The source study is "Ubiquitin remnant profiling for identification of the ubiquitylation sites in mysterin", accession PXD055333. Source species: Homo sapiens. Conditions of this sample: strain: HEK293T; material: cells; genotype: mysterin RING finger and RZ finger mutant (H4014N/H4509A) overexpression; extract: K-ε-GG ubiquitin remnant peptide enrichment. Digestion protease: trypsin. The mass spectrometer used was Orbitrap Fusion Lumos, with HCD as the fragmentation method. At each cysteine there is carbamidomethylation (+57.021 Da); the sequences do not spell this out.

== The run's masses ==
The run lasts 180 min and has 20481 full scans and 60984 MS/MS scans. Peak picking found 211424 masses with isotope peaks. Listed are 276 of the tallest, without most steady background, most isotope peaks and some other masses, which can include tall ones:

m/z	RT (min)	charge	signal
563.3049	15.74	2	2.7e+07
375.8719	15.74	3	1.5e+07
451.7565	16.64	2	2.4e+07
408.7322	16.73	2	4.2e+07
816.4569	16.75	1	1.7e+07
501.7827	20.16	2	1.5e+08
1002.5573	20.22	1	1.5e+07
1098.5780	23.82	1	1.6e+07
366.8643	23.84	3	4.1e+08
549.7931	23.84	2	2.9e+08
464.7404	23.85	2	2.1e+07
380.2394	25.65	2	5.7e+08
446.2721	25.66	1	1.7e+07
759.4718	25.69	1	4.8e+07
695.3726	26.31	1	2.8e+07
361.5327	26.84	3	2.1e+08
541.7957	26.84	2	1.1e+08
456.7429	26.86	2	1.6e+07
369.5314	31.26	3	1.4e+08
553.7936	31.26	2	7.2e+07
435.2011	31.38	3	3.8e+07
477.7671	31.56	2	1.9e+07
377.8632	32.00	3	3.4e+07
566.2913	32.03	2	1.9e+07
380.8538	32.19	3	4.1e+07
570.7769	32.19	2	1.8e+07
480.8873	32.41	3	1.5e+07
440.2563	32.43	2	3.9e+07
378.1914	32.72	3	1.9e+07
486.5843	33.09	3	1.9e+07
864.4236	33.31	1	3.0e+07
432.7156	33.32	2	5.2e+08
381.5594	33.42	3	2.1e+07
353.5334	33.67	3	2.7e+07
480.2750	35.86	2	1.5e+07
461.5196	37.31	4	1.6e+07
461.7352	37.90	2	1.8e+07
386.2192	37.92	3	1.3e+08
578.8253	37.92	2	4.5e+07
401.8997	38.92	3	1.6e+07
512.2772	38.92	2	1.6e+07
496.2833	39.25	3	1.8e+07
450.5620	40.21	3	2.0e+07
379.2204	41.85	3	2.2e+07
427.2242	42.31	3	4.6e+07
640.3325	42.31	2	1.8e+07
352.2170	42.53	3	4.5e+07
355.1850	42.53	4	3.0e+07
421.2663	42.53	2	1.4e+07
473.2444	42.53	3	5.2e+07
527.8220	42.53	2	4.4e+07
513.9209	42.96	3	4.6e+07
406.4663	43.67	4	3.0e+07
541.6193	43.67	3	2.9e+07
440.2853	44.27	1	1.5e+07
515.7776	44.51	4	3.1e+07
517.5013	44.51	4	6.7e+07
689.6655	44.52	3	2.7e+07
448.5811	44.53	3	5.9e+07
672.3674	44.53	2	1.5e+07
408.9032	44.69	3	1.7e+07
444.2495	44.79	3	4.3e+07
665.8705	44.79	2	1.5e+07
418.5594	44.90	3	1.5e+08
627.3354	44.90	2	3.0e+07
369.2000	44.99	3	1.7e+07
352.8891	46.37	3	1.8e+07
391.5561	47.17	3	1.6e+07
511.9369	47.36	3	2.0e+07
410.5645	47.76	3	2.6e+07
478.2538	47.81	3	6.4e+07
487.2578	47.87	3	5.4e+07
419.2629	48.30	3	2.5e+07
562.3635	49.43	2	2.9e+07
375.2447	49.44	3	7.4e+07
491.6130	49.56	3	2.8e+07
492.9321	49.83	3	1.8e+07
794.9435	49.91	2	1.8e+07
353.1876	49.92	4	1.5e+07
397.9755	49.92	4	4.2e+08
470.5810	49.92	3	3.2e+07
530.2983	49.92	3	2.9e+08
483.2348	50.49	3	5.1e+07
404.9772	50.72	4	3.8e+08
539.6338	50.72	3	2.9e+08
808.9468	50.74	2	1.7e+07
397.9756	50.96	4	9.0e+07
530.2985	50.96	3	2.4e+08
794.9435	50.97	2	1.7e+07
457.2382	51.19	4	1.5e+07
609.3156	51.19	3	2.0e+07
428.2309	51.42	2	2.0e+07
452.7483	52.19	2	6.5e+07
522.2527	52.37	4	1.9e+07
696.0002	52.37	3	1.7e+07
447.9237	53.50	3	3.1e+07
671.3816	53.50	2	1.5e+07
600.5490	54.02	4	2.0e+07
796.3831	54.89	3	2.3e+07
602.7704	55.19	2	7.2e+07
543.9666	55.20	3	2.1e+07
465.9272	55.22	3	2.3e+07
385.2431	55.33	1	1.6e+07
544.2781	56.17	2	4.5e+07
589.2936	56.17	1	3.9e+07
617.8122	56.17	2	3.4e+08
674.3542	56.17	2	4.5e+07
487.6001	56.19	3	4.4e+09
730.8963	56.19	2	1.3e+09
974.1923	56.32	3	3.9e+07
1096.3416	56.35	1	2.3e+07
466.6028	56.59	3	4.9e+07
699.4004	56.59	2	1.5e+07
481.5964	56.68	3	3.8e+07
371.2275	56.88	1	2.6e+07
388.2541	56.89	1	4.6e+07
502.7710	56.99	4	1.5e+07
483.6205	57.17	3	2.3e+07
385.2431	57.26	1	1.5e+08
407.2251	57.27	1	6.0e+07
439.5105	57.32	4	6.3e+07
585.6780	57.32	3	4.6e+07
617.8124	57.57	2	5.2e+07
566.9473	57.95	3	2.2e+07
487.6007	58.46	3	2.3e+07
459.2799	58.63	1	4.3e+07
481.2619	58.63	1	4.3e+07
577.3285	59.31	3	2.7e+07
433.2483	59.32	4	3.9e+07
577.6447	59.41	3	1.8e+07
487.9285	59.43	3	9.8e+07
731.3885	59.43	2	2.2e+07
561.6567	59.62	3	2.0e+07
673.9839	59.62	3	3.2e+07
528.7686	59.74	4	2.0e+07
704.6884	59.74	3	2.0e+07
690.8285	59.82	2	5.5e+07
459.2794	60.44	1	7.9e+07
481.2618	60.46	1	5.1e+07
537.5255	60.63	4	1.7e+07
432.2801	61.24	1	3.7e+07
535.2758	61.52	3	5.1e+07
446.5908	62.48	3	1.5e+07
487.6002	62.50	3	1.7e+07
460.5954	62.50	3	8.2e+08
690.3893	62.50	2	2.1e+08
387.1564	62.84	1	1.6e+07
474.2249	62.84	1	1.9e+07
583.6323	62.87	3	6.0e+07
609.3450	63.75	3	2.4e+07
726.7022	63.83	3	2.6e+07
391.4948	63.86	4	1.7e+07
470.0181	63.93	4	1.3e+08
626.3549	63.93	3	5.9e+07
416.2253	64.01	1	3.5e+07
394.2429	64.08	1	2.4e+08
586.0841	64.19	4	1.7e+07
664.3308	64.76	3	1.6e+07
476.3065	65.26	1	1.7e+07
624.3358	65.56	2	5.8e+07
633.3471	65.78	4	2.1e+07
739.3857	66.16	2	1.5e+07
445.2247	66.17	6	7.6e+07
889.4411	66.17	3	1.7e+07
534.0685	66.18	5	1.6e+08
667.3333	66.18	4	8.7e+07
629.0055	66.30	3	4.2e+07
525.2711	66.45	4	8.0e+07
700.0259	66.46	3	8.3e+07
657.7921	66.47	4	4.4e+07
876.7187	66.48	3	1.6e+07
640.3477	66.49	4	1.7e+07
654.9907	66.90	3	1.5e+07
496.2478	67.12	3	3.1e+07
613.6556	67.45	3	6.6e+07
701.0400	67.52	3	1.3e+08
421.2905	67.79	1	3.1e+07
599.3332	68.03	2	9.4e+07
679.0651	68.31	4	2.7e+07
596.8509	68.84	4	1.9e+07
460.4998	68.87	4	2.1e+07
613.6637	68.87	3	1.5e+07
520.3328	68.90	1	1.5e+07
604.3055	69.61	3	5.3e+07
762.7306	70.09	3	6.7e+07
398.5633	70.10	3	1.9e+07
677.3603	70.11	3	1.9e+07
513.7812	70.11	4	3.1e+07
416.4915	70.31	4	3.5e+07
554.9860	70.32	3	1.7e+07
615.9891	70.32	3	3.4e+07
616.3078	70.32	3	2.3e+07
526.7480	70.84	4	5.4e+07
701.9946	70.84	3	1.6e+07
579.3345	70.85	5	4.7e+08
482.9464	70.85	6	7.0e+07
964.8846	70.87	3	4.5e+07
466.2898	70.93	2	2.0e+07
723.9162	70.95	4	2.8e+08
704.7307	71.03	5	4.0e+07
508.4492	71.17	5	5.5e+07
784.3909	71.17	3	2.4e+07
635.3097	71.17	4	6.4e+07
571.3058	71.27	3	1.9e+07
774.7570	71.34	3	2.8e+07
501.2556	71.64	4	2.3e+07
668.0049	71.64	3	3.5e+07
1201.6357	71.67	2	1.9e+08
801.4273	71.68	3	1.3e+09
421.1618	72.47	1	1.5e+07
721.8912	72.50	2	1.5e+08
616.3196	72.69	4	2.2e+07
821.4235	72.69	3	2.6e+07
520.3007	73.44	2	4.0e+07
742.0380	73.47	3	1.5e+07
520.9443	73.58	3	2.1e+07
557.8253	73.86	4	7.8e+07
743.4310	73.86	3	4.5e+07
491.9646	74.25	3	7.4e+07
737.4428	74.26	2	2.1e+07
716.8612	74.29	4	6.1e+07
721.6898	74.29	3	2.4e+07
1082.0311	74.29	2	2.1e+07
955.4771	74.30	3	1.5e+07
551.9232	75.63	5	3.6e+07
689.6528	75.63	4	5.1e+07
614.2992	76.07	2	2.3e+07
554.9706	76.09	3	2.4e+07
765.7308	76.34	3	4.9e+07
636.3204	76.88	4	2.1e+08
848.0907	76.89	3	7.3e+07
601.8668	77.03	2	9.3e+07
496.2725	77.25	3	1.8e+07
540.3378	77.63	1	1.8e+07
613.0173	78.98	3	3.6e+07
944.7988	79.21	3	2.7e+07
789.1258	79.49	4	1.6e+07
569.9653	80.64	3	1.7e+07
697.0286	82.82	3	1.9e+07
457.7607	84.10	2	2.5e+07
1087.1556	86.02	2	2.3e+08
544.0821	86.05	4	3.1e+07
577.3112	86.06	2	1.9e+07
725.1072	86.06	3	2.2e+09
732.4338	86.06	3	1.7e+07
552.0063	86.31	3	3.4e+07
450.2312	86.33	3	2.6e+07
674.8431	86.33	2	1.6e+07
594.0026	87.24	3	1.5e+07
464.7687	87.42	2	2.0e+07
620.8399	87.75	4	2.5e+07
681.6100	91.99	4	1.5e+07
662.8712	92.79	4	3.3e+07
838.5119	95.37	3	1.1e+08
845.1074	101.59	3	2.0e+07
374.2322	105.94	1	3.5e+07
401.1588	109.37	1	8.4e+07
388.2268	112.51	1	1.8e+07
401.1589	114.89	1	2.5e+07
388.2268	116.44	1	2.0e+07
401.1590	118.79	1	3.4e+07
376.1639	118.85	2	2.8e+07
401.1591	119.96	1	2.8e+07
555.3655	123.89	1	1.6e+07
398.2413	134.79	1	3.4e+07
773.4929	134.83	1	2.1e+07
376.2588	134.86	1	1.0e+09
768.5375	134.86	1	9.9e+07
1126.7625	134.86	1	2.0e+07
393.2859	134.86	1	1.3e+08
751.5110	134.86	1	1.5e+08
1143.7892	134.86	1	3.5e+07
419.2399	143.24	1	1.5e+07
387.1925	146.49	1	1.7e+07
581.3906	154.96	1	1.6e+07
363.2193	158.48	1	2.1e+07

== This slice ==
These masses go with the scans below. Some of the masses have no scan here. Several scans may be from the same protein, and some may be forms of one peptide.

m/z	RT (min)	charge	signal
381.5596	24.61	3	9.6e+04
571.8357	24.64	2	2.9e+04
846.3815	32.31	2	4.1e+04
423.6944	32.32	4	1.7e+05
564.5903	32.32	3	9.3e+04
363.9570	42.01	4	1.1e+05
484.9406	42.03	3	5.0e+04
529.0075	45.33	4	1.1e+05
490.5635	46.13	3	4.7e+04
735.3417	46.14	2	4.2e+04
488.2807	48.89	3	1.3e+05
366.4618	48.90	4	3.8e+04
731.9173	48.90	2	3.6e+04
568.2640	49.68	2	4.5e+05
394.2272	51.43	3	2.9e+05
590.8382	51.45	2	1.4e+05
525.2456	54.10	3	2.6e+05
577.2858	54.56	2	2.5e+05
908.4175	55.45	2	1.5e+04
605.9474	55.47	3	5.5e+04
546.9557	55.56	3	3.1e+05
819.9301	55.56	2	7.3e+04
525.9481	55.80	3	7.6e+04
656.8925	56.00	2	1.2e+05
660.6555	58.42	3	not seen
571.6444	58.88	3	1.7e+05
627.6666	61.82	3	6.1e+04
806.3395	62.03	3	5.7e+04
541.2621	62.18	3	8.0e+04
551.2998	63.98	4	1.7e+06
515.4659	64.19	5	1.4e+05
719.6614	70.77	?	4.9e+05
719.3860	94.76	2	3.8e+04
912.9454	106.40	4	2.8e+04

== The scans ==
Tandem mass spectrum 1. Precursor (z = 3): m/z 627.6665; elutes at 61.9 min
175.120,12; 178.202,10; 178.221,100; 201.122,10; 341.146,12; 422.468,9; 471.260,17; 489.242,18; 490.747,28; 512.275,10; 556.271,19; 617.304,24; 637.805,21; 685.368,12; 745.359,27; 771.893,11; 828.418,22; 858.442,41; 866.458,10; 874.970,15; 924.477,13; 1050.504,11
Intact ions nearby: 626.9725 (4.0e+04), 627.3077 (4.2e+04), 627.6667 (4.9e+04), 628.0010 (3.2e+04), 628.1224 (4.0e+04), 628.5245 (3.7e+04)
Sequence: DLK(+114.04)PENIVLQQGEQR
Assignment confidence: 0.99
Annotated peaks:
mz,ion
175.120,y1
201.122,a2
341.146,internal-PEN
471.260,b3
489.242,y4
512.275,b8++
617.304,y5
745.359,y6
858.442,y7
874.970,y14-NH3++
924.477,b7

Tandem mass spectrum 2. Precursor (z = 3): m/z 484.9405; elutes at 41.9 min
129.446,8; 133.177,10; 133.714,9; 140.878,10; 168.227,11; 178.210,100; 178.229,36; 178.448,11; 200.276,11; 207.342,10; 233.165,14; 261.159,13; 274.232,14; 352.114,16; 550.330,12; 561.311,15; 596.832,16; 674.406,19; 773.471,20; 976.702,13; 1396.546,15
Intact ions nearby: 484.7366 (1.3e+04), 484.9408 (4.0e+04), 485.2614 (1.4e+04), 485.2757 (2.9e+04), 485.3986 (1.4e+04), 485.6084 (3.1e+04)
Sequence: IFAPNHVVAK(+114.04)SR
Assignment confidence: 0.90
Annotated peaks:
mz,ion
233.165,a2
261.159,b2
561.311,y9++
596.832,y10++
674.406,y5
773.471,y6

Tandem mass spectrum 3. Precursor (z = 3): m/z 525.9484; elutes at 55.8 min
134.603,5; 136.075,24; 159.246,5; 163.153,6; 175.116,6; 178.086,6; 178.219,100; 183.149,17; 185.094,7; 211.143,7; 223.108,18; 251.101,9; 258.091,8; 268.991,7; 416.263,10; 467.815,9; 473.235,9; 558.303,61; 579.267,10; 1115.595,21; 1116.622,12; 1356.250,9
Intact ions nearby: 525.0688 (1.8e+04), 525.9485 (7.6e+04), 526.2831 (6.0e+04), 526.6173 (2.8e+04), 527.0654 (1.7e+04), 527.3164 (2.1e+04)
Sequence: YSPLPCSK(+114.04)IIQR
Assignment confidence: 0.90
Annotated peaks:
mz,ion
136.075,imm. Y
175.116,y1
183.149,internal-PL-CO
211.143,internal-PL
223.108,a2
251.101,b2
258.091,internal-PC
416.263,y3
558.303,b5
1115.595,y8

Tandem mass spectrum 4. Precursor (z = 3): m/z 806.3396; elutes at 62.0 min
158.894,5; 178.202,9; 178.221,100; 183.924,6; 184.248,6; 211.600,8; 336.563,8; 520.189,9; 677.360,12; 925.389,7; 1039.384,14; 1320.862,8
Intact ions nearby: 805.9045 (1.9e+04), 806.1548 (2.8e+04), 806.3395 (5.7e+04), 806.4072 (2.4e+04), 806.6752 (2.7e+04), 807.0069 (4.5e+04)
Sequence: SK(+114.04)FSLPCTEDVPTCGDSCDK
Assignment confidence: 0.60
Runners-up: another sequence or form (0.40)
Annotated peaks:
mz,ion
520.189,y9++
677.360,b5
1039.384,y9

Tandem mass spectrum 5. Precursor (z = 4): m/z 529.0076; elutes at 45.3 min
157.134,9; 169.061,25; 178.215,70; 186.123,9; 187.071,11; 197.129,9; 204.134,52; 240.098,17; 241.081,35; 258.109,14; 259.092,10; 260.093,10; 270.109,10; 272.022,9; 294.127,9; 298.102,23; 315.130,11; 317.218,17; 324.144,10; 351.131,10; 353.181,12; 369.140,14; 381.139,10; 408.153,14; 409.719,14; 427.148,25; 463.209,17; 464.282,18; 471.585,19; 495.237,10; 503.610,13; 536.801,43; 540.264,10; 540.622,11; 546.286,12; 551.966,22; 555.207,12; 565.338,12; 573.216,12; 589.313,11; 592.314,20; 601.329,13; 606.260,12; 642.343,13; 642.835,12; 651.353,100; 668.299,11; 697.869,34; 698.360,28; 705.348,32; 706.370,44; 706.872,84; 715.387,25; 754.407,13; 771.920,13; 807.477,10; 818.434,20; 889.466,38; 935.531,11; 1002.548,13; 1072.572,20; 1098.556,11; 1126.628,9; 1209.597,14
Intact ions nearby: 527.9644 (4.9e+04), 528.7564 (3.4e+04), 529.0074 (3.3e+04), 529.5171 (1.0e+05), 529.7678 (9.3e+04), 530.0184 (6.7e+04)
Sequence: WHNQETGEQIAIK(+114.04)QCR via the M+1 peak
Assignment confidence: 0.90
Annotated peaks:
mz,ion
324.144,b2
353.181,y4++
409.719,y5++
463.209,y3
705.348,y4
818.434,y5
889.466,y6
1002.548,y7

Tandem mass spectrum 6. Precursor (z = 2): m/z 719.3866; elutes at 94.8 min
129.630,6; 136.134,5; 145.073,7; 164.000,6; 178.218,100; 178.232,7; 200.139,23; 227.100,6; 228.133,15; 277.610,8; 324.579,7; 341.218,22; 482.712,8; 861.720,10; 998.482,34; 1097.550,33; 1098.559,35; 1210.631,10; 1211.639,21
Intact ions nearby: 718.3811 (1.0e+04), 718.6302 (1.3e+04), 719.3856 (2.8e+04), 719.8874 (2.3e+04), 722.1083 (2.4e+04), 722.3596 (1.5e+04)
Sequence: NLLVSGW(+3.99)WGFVR
Assignment confidence: 0.20
Runners-up: NLLVSGWW(+3.99)GFVR (0.20); another sequence or form (0.60)
Annotated peaks, taking the likeliest candidate:
mz,ion
200.139,a2
228.133,b2
341.218,b3
998.482,y8
1097.550,y9
1098.559,y9 isotope
1210.631,y10

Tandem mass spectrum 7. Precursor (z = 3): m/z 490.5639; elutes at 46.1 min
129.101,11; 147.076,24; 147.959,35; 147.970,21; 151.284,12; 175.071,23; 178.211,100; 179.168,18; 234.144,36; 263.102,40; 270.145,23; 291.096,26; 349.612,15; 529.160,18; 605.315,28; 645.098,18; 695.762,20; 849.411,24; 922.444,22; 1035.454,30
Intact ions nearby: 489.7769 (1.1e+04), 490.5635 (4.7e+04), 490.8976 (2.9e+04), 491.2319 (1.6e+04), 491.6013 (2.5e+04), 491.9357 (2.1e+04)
Sequence: SSIFDADEEK(+114.04)SK
Assignment confidence: 0.90
Annotated peaks:
mz,ion
129.101,y1-H2O
147.076,a2
175.071,b2
234.144,y2
270.145,b3-H2O
1035.454,y8

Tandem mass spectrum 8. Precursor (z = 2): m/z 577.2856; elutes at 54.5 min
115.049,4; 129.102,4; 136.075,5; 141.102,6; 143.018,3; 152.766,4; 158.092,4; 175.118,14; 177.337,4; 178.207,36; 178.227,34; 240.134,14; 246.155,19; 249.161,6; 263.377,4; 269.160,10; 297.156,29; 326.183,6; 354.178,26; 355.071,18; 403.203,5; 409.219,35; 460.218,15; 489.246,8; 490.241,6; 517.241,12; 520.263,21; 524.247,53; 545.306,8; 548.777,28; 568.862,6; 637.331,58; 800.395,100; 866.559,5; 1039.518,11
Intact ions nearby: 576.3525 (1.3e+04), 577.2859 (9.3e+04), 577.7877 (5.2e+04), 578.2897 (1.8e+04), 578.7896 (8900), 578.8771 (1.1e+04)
Sequence: (-17.03)-QK(+114.04)YLDYAR
Assignment confidence: 0.99
Annotated peaks:
mz,ion
136.075,imm. Y
158.092,y1-NH3
175.118,y1
246.155,y2
326.183,a2
354.178,b2
409.219,y3
489.246,a3
517.241,b3
524.247,y4
637.331,y5
800.395,y6

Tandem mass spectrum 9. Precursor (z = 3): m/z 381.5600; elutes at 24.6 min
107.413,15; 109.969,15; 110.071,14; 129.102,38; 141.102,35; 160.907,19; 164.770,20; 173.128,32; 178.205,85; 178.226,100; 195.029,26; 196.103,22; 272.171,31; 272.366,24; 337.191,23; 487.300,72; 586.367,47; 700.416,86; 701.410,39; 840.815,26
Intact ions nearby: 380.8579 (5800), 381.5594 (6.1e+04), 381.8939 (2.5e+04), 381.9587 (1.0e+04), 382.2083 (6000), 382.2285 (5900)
Sequence: VTK(+114.04)NVSKPR
Assignment confidence: 0.99
Annotated peaks:
mz,ion
173.128,a2
272.171,y2
487.300,y4
586.367,y5
700.416,y6

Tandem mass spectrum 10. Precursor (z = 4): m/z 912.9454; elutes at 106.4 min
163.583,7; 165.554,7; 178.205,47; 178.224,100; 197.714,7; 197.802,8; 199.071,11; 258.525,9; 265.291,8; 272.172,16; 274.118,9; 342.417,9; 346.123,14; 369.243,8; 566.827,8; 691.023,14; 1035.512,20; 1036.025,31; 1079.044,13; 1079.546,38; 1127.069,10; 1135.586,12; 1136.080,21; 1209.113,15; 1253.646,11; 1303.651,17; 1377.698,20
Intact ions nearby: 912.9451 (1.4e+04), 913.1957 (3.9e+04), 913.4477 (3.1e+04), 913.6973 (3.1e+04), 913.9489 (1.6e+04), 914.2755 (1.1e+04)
Sequence: DTEIFYQFTSFLSPGIIYHCDLTKEELEPR
Assignment confidence: 0.60
Runners-up: another sequence or form (0.40)
Annotated peaks:
mz,ion
199.071,b2-H2O
272.172,y2
346.123,b3
1035.512,y17++
1079.044,y18++
1127.069,y19-NH3++
1135.586,y19++
1136.080,y19++ isotope
1209.113,y20++

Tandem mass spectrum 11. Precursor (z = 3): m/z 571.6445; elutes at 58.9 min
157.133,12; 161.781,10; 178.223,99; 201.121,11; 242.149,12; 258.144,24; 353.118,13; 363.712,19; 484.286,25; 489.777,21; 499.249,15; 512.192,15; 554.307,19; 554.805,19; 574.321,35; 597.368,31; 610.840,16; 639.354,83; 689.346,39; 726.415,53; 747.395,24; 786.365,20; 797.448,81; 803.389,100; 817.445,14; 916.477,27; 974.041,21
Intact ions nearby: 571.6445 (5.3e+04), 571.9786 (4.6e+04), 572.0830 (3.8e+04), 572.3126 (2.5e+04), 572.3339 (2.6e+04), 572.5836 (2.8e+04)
Sequence: K(+114.04)VAAIEALNDGELQK
Assignment confidence: 0.99
Annotated peaks:
mz,ion
242.149,internal-LQ
258.144,y2-NH3
363.712,b6++
484.286,b4
574.321,y5
597.368,b5
689.346,y6
726.415,b6
786.365,y7-NH3
797.448,b7
803.389,y7
916.477,y8

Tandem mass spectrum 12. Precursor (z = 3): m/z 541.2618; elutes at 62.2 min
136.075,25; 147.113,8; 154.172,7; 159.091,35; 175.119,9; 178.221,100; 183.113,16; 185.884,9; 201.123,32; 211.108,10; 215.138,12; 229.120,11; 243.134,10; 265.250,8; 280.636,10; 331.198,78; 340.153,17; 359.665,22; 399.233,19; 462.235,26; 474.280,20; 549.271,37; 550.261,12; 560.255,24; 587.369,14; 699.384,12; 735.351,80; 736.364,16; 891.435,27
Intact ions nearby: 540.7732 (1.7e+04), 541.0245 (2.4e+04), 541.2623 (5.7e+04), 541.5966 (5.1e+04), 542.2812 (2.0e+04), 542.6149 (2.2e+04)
Sequence: EVEMK(+114.04)GVWSMPSK
Assignment confidence: 0.99
Annotated peaks:
mz,ion
147.113,y1
159.091,imm. W
201.123,a2
211.108,b2-H2O
229.120,b2
331.198,y3
340.153,b3-H2O
359.665,y6-NH3++
399.233,internal-K(+114.04)GV
462.235,y4
549.271,y5
735.351,y6
891.435,y8

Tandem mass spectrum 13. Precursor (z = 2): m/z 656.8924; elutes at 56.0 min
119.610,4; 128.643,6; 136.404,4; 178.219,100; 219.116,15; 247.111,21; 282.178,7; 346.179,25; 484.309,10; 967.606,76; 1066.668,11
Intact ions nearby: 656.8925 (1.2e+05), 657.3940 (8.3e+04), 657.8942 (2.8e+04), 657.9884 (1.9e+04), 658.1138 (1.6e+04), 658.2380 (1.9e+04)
Sequence: M(+15.99)VVPAALK(+114.04)VVR
Assignment confidence: 0.60
Runners-up: another sequence or form (0.40)
Annotated peaks:
mz,ion
219.116,a2
247.111,b2
346.179,b3
484.309,y8++
967.606,y8
1066.668,y9

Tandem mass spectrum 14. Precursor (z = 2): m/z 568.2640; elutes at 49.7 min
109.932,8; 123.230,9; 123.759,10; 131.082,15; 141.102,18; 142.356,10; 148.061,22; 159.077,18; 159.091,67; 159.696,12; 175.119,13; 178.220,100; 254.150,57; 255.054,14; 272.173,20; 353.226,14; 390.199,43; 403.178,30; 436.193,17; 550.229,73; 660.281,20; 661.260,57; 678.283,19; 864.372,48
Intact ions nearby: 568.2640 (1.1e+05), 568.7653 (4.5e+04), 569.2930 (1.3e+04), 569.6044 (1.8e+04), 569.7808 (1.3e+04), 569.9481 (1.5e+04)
Sequence: GTLWQCK(+114.04)E
Assignment confidence: 0.99
Annotated peaks:
mz,ion
131.082,a2
148.061,y1
159.077,b2
159.091,imm. W
254.150,b3-H2O
390.199,y2
403.178,internal-CK(+114.04)
550.229,y3
660.281,y4-H2O
661.260,y4-NH3
678.283,y4
864.372,y5

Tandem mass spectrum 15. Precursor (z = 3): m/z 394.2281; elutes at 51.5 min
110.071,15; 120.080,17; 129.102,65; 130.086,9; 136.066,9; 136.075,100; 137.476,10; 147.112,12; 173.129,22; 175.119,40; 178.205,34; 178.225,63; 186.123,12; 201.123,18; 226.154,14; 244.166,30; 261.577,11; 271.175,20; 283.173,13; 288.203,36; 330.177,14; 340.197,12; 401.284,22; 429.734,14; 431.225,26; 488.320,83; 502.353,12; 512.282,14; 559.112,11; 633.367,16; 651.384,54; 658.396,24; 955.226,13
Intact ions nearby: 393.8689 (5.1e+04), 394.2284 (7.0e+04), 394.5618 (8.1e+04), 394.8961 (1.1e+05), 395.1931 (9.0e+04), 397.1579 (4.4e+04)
Sequence: SK(+114.04)TVYSILR
Assignment confidence: 0.99
Annotated peaks:
mz,ion
136.075,imm. Y
173.129,internal-TV-CO
175.119,y1
201.123,internal-TV
271.175,y2-NH3
288.203,y2
330.177,b2
401.284,y3
431.225,b3
488.320,y4
512.282,b4-H2O
633.367,y5-H2O
651.384,y5

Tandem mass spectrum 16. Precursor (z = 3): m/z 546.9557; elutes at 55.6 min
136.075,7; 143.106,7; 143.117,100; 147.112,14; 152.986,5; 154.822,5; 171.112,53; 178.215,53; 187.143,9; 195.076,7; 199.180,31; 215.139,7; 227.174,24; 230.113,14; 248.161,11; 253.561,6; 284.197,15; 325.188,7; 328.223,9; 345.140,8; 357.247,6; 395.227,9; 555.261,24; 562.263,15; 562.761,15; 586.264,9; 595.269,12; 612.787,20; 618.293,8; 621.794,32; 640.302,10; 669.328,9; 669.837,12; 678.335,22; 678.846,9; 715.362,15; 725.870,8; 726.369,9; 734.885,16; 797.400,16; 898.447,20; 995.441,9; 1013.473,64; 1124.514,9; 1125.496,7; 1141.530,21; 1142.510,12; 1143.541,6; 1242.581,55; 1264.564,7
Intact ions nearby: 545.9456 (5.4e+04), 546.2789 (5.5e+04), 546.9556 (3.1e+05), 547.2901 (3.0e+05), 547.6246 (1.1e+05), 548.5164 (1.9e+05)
Sequence: AVLLTQDTK(+114.04)CFTK
Assignment confidence: 0.99
Annotated peaks:
mz,ion
143.117,a2
147.112,y1
171.112,b2
187.143,internal-LT-CO
199.180,internal-LL-CO
215.139,internal-LT
227.174,internal-LL
230.113,internal-TQ
248.161,y2
284.197,b3
328.223,internal-LLT
345.140,internal-TQD
395.227,y3
555.261,y4
562.263,y8-H2O++
562.761,y8-NH3++
612.787,y9-H2O++
621.794,y9++
669.328,y10-H2O++
678.335,y10++
725.870,y11-H2O++
726.369,y11-NH3++
734.885,y11++
797.400,y5
898.447,y6
1013.473,y7
1124.514,y8-NH3
1141.530,y8
1242.581,y9

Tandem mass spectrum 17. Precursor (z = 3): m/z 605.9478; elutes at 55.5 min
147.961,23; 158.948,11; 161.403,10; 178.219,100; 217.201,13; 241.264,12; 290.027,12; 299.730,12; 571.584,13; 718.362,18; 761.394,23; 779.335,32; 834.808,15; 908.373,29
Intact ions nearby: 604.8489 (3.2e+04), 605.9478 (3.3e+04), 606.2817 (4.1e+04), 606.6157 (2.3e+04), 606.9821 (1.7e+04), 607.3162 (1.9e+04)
Sequence: K(+114.04)YLNQFENCCGLR
Assignment confidence: 0.90
Annotated peaks:
mz,ion
761.394,b5
779.335,y6
908.373,y7

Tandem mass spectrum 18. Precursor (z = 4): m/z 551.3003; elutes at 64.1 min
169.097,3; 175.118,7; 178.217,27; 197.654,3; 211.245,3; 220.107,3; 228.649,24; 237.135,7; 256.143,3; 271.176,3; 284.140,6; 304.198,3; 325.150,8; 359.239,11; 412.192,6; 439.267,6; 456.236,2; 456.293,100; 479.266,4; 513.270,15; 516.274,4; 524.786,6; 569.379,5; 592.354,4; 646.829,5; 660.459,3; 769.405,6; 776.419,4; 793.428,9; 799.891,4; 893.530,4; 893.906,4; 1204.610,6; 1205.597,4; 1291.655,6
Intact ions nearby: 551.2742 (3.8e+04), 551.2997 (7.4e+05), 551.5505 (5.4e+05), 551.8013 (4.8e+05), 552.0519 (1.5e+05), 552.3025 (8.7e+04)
Sequence: VHK(+114.04)ISNPWQSPSGTLPALR
Assignment confidence: 0.99
Annotated peaks:
mz,ion
169.097,internal-PA
175.118,y1
228.649,y4++
237.135,b2
256.143,internal-PW-CO
271.176,y2-NH3
284.140,internal-PW
359.239,y3
439.267,y4-NH3
456.293,y4
479.266,b3
569.379,y5
592.354,b4
793.428,b6
893.530,y9-H2O
1204.610,b9
1291.655,b10

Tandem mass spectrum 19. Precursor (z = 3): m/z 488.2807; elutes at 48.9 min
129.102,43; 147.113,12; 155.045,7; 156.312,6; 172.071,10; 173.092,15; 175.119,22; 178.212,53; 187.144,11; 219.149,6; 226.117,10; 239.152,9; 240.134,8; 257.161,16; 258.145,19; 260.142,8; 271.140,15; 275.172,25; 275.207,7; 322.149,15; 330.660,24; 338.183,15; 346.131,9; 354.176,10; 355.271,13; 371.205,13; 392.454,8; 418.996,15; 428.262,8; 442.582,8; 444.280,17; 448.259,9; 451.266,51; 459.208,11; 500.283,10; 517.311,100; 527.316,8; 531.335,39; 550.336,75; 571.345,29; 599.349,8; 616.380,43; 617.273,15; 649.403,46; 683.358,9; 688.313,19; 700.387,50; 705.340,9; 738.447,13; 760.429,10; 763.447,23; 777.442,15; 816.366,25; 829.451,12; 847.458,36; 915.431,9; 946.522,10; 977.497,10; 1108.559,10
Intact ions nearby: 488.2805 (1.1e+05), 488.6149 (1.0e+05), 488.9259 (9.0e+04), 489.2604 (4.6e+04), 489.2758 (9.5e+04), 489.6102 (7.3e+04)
Sequence: KLITDEFVK(+114.04)QK
Assignment confidence: 0.99
Annotated peaks:
mz,ion
129.102,y1-H2O
147.113,y1
257.161,y2-H2O
258.145,y2-NH3
275.172,y2
355.271,b3
459.208,internal-ITDE
500.283,y3-NH3
517.311,y3
571.345,b5
599.349,y4-NH3
616.380,y4
683.358,b6-NH3
700.387,b6
763.447,y5
829.451,b7-H2O
847.458,b7
946.522,b8
1108.559,y8

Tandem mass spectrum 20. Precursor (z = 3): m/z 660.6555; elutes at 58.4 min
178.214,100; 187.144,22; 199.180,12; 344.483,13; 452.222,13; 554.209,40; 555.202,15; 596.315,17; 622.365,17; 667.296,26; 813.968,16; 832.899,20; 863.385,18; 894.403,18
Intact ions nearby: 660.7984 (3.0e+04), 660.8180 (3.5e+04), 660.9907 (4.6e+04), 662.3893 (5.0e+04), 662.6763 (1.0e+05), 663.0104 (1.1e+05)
Sequence: ITTADVNEK(+114.04)NLLSCCK
Assignment confidence: 0.90
Annotated peaks:
mz,ion
187.144,a2
554.209,y4
667.296,y5
832.899,y13++
894.403,y7

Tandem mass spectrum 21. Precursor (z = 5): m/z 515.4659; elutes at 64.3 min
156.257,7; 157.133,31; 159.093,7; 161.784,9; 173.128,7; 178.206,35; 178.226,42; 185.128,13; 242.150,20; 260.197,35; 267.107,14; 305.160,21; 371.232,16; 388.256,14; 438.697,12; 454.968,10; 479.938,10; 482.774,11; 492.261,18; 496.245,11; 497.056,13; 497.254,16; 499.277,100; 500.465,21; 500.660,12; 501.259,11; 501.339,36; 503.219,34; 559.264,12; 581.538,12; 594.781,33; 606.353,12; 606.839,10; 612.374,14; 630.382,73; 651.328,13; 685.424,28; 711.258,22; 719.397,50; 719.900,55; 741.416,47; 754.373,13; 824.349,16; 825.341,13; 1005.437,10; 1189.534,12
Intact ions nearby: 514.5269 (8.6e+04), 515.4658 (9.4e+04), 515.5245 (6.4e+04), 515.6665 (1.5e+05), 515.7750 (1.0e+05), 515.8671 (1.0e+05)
Sequence: QALAEHEDELPEHFK(+114.04)PSQLIK
Assignment confidence: 0.85
Runners-up: another sequence or form (0.15)
Annotated peaks:
mz,ion
260.197,y2
438.697,b8-H2O++
479.938,y11+++
496.245,b5-NH3
501.339,y4
503.219,b9-H2O++
606.353,y9++
685.424,y6
719.397,y11++
719.900,y11++ isotope
754.373,y18+++

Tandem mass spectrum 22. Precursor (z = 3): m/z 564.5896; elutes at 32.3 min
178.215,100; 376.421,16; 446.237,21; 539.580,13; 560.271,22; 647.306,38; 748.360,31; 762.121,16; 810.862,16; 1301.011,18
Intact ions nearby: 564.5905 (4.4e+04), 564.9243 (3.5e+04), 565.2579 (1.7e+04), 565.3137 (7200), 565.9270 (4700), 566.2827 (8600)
Sequence: AGEK(+114.04)HCFTSNEAAR
Assignment confidence: 0.90
Annotated peaks:
mz,ion
446.237,y4
560.271,y5
647.306,y6
748.360,y7
810.862,y13++

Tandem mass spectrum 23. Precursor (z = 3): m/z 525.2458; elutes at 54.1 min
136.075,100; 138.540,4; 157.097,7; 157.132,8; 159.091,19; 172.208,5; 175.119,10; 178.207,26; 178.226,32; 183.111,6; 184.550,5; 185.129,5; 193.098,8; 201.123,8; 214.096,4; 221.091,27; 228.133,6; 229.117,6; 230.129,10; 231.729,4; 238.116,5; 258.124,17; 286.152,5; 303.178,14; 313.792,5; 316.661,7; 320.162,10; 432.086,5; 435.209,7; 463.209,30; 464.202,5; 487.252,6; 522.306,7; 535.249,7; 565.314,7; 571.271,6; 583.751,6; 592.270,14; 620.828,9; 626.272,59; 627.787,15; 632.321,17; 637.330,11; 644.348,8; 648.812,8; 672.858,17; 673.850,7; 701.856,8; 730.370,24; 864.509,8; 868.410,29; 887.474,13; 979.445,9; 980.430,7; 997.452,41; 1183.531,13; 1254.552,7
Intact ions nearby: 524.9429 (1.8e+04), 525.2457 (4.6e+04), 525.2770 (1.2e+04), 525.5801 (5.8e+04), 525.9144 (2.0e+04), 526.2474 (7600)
Sequence: YGVAWEK(+114.04)YCQR
Assignment confidence: 0.99
Annotated peaks:
mz,ion
136.075,imm. Y
157.097,internal-GV
159.091,imm. W
175.119,y1
193.098,a2
221.091,b2
228.133,internal-GVA
230.129,internal-AW-CO
258.124,internal-AW
286.152,y2-NH3
303.178,y2
320.162,b3
463.209,y3
535.249,internal-EK(+114.04)Y
583.751,y7-NH3++
592.270,y7++
626.272,y4
627.787,y8++
868.410,y5
979.445,y6-H2O
980.430,y6-NH3
997.452,y6
1183.531,y7

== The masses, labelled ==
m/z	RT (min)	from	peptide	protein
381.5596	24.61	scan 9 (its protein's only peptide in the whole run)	VTK(+114.04)NVSKPR	RPL36 (rests on one peptide)
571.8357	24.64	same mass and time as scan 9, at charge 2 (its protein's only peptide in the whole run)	VTK(+114.04)NVSKPR	RPL36 (rests on one peptide)
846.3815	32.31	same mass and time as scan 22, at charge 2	AGEK(+114.04)HCFTSNEAAR	THUMPD3
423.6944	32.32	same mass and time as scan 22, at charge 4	AGEK(+114.04)HCFTSNEAAR	THUMPD3
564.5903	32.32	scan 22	AGEK(+114.04)HCFTSNEAAR	THUMPD3
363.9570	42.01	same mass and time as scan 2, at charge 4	IFAPNHVVAK(+114.04)SR	RPL18A
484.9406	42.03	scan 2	IFAPNHVVAK(+114.04)SR	RPL18A
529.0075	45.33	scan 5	WHNQETGEQIAIK(+114.04)QCR via the M+1 peak	IKBKB
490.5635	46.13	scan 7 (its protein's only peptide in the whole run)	SSIFDADEEK(+114.04)SK	GGA2 (rests on one peptide)
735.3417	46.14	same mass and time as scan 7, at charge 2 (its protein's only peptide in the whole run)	SSIFDADEEK(+114.04)SK	GGA2 (rests on one peptide)
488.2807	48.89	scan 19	KLITDEFVK(+114.04)QK	MAGED2 (or a close relative)
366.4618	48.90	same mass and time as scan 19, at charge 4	KLITDEFVK(+114.04)QK	MAGED2 (or a close relative)
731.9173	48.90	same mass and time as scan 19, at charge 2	KLITDEFVK(+114.04)QK	MAGED2 (or a close relative)
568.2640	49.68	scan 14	GTLWQCK(+114.04)E	THUMPD3
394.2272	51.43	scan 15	SK(+114.04)TVYSILR	EIF2S1
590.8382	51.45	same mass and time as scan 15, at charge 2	SK(+114.04)TVYSILR	EIF2S1
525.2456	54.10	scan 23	YGVAWEK(+114.04)YCQR	LBR
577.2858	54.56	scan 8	(-17.03)-QK(+114.04)YLDYAR	MAGED2
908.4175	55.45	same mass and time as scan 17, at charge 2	K(+114.04)YLNQFENCCGLR	IKBKB
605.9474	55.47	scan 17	K(+114.04)YLNQFENCCGLR	IKBKB
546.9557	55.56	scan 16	AVLLTQDTK(+114.04)CFTK	THUMPD3
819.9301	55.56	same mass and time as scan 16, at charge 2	AVLLTQDTK(+114.04)CFTK	THUMPD3
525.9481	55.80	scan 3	YSPLPCSK(+114.04)IIQR	PLAAT3
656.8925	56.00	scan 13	M(+15.99)VVPAALK(+114.04)VVR (uncertain)	RPL13A (or a close relative), if the peptide is right
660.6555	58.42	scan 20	ITTADVNEK(+114.04)NLLSCCK	NFXL1
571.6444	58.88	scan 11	K(+114.04)VAAIEALNDGELQK	ST13 (or a close relative)
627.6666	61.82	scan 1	DLK(+114.04)PENIVLQQGEQR	IKBKB
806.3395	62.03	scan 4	SK(+114.04)FSLPCTEDVPTCGDSCDK (uncertain)	NFXL1, if the peptide is right
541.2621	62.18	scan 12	EVEMK(+114.04)GVWSMPSK	ABHD10
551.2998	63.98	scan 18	VHK(+114.04)ISNPWQSPSGTLPALR	MTX1
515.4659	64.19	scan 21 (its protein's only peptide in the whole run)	QALAEHEDELPEHFK(+114.04)PSQLIK	PHF2 (rests on one peptide)
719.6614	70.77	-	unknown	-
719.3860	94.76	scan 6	NLLVSGW(+3.99)WGFVR (only a guess)	LBR, if the peptide is right
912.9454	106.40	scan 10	DTEIFYQFTSFLSPGIIYHCDLTKEELEPR (uncertain)	PREP, if the peptide is right

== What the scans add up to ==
- Scans 1, 5 and 17: 3 peptides of Inhibitor of nuclear factor kappa-B kinase subunit beta (IKBKB, O14920). These scans cover residues 32-47, 106-118 and 145-159 of its 756 residues.
- Scans 8 and 19: 2 peptides of Melanoma-associated antigen D2 (MAGED2, Q9UNF1). These scans cover residues 414-430 of its 606 residues. 1 of the peptides could also come from a close relative.
- Scans 14, 16 and 22: 3 peptides of tRNA (guanine(6)-N(2))-methyltransferase THUMP3 (THUMPD3, Q9BV44). These scans cover residues 234-247, 441-453 and 500-507 of its 507 residues.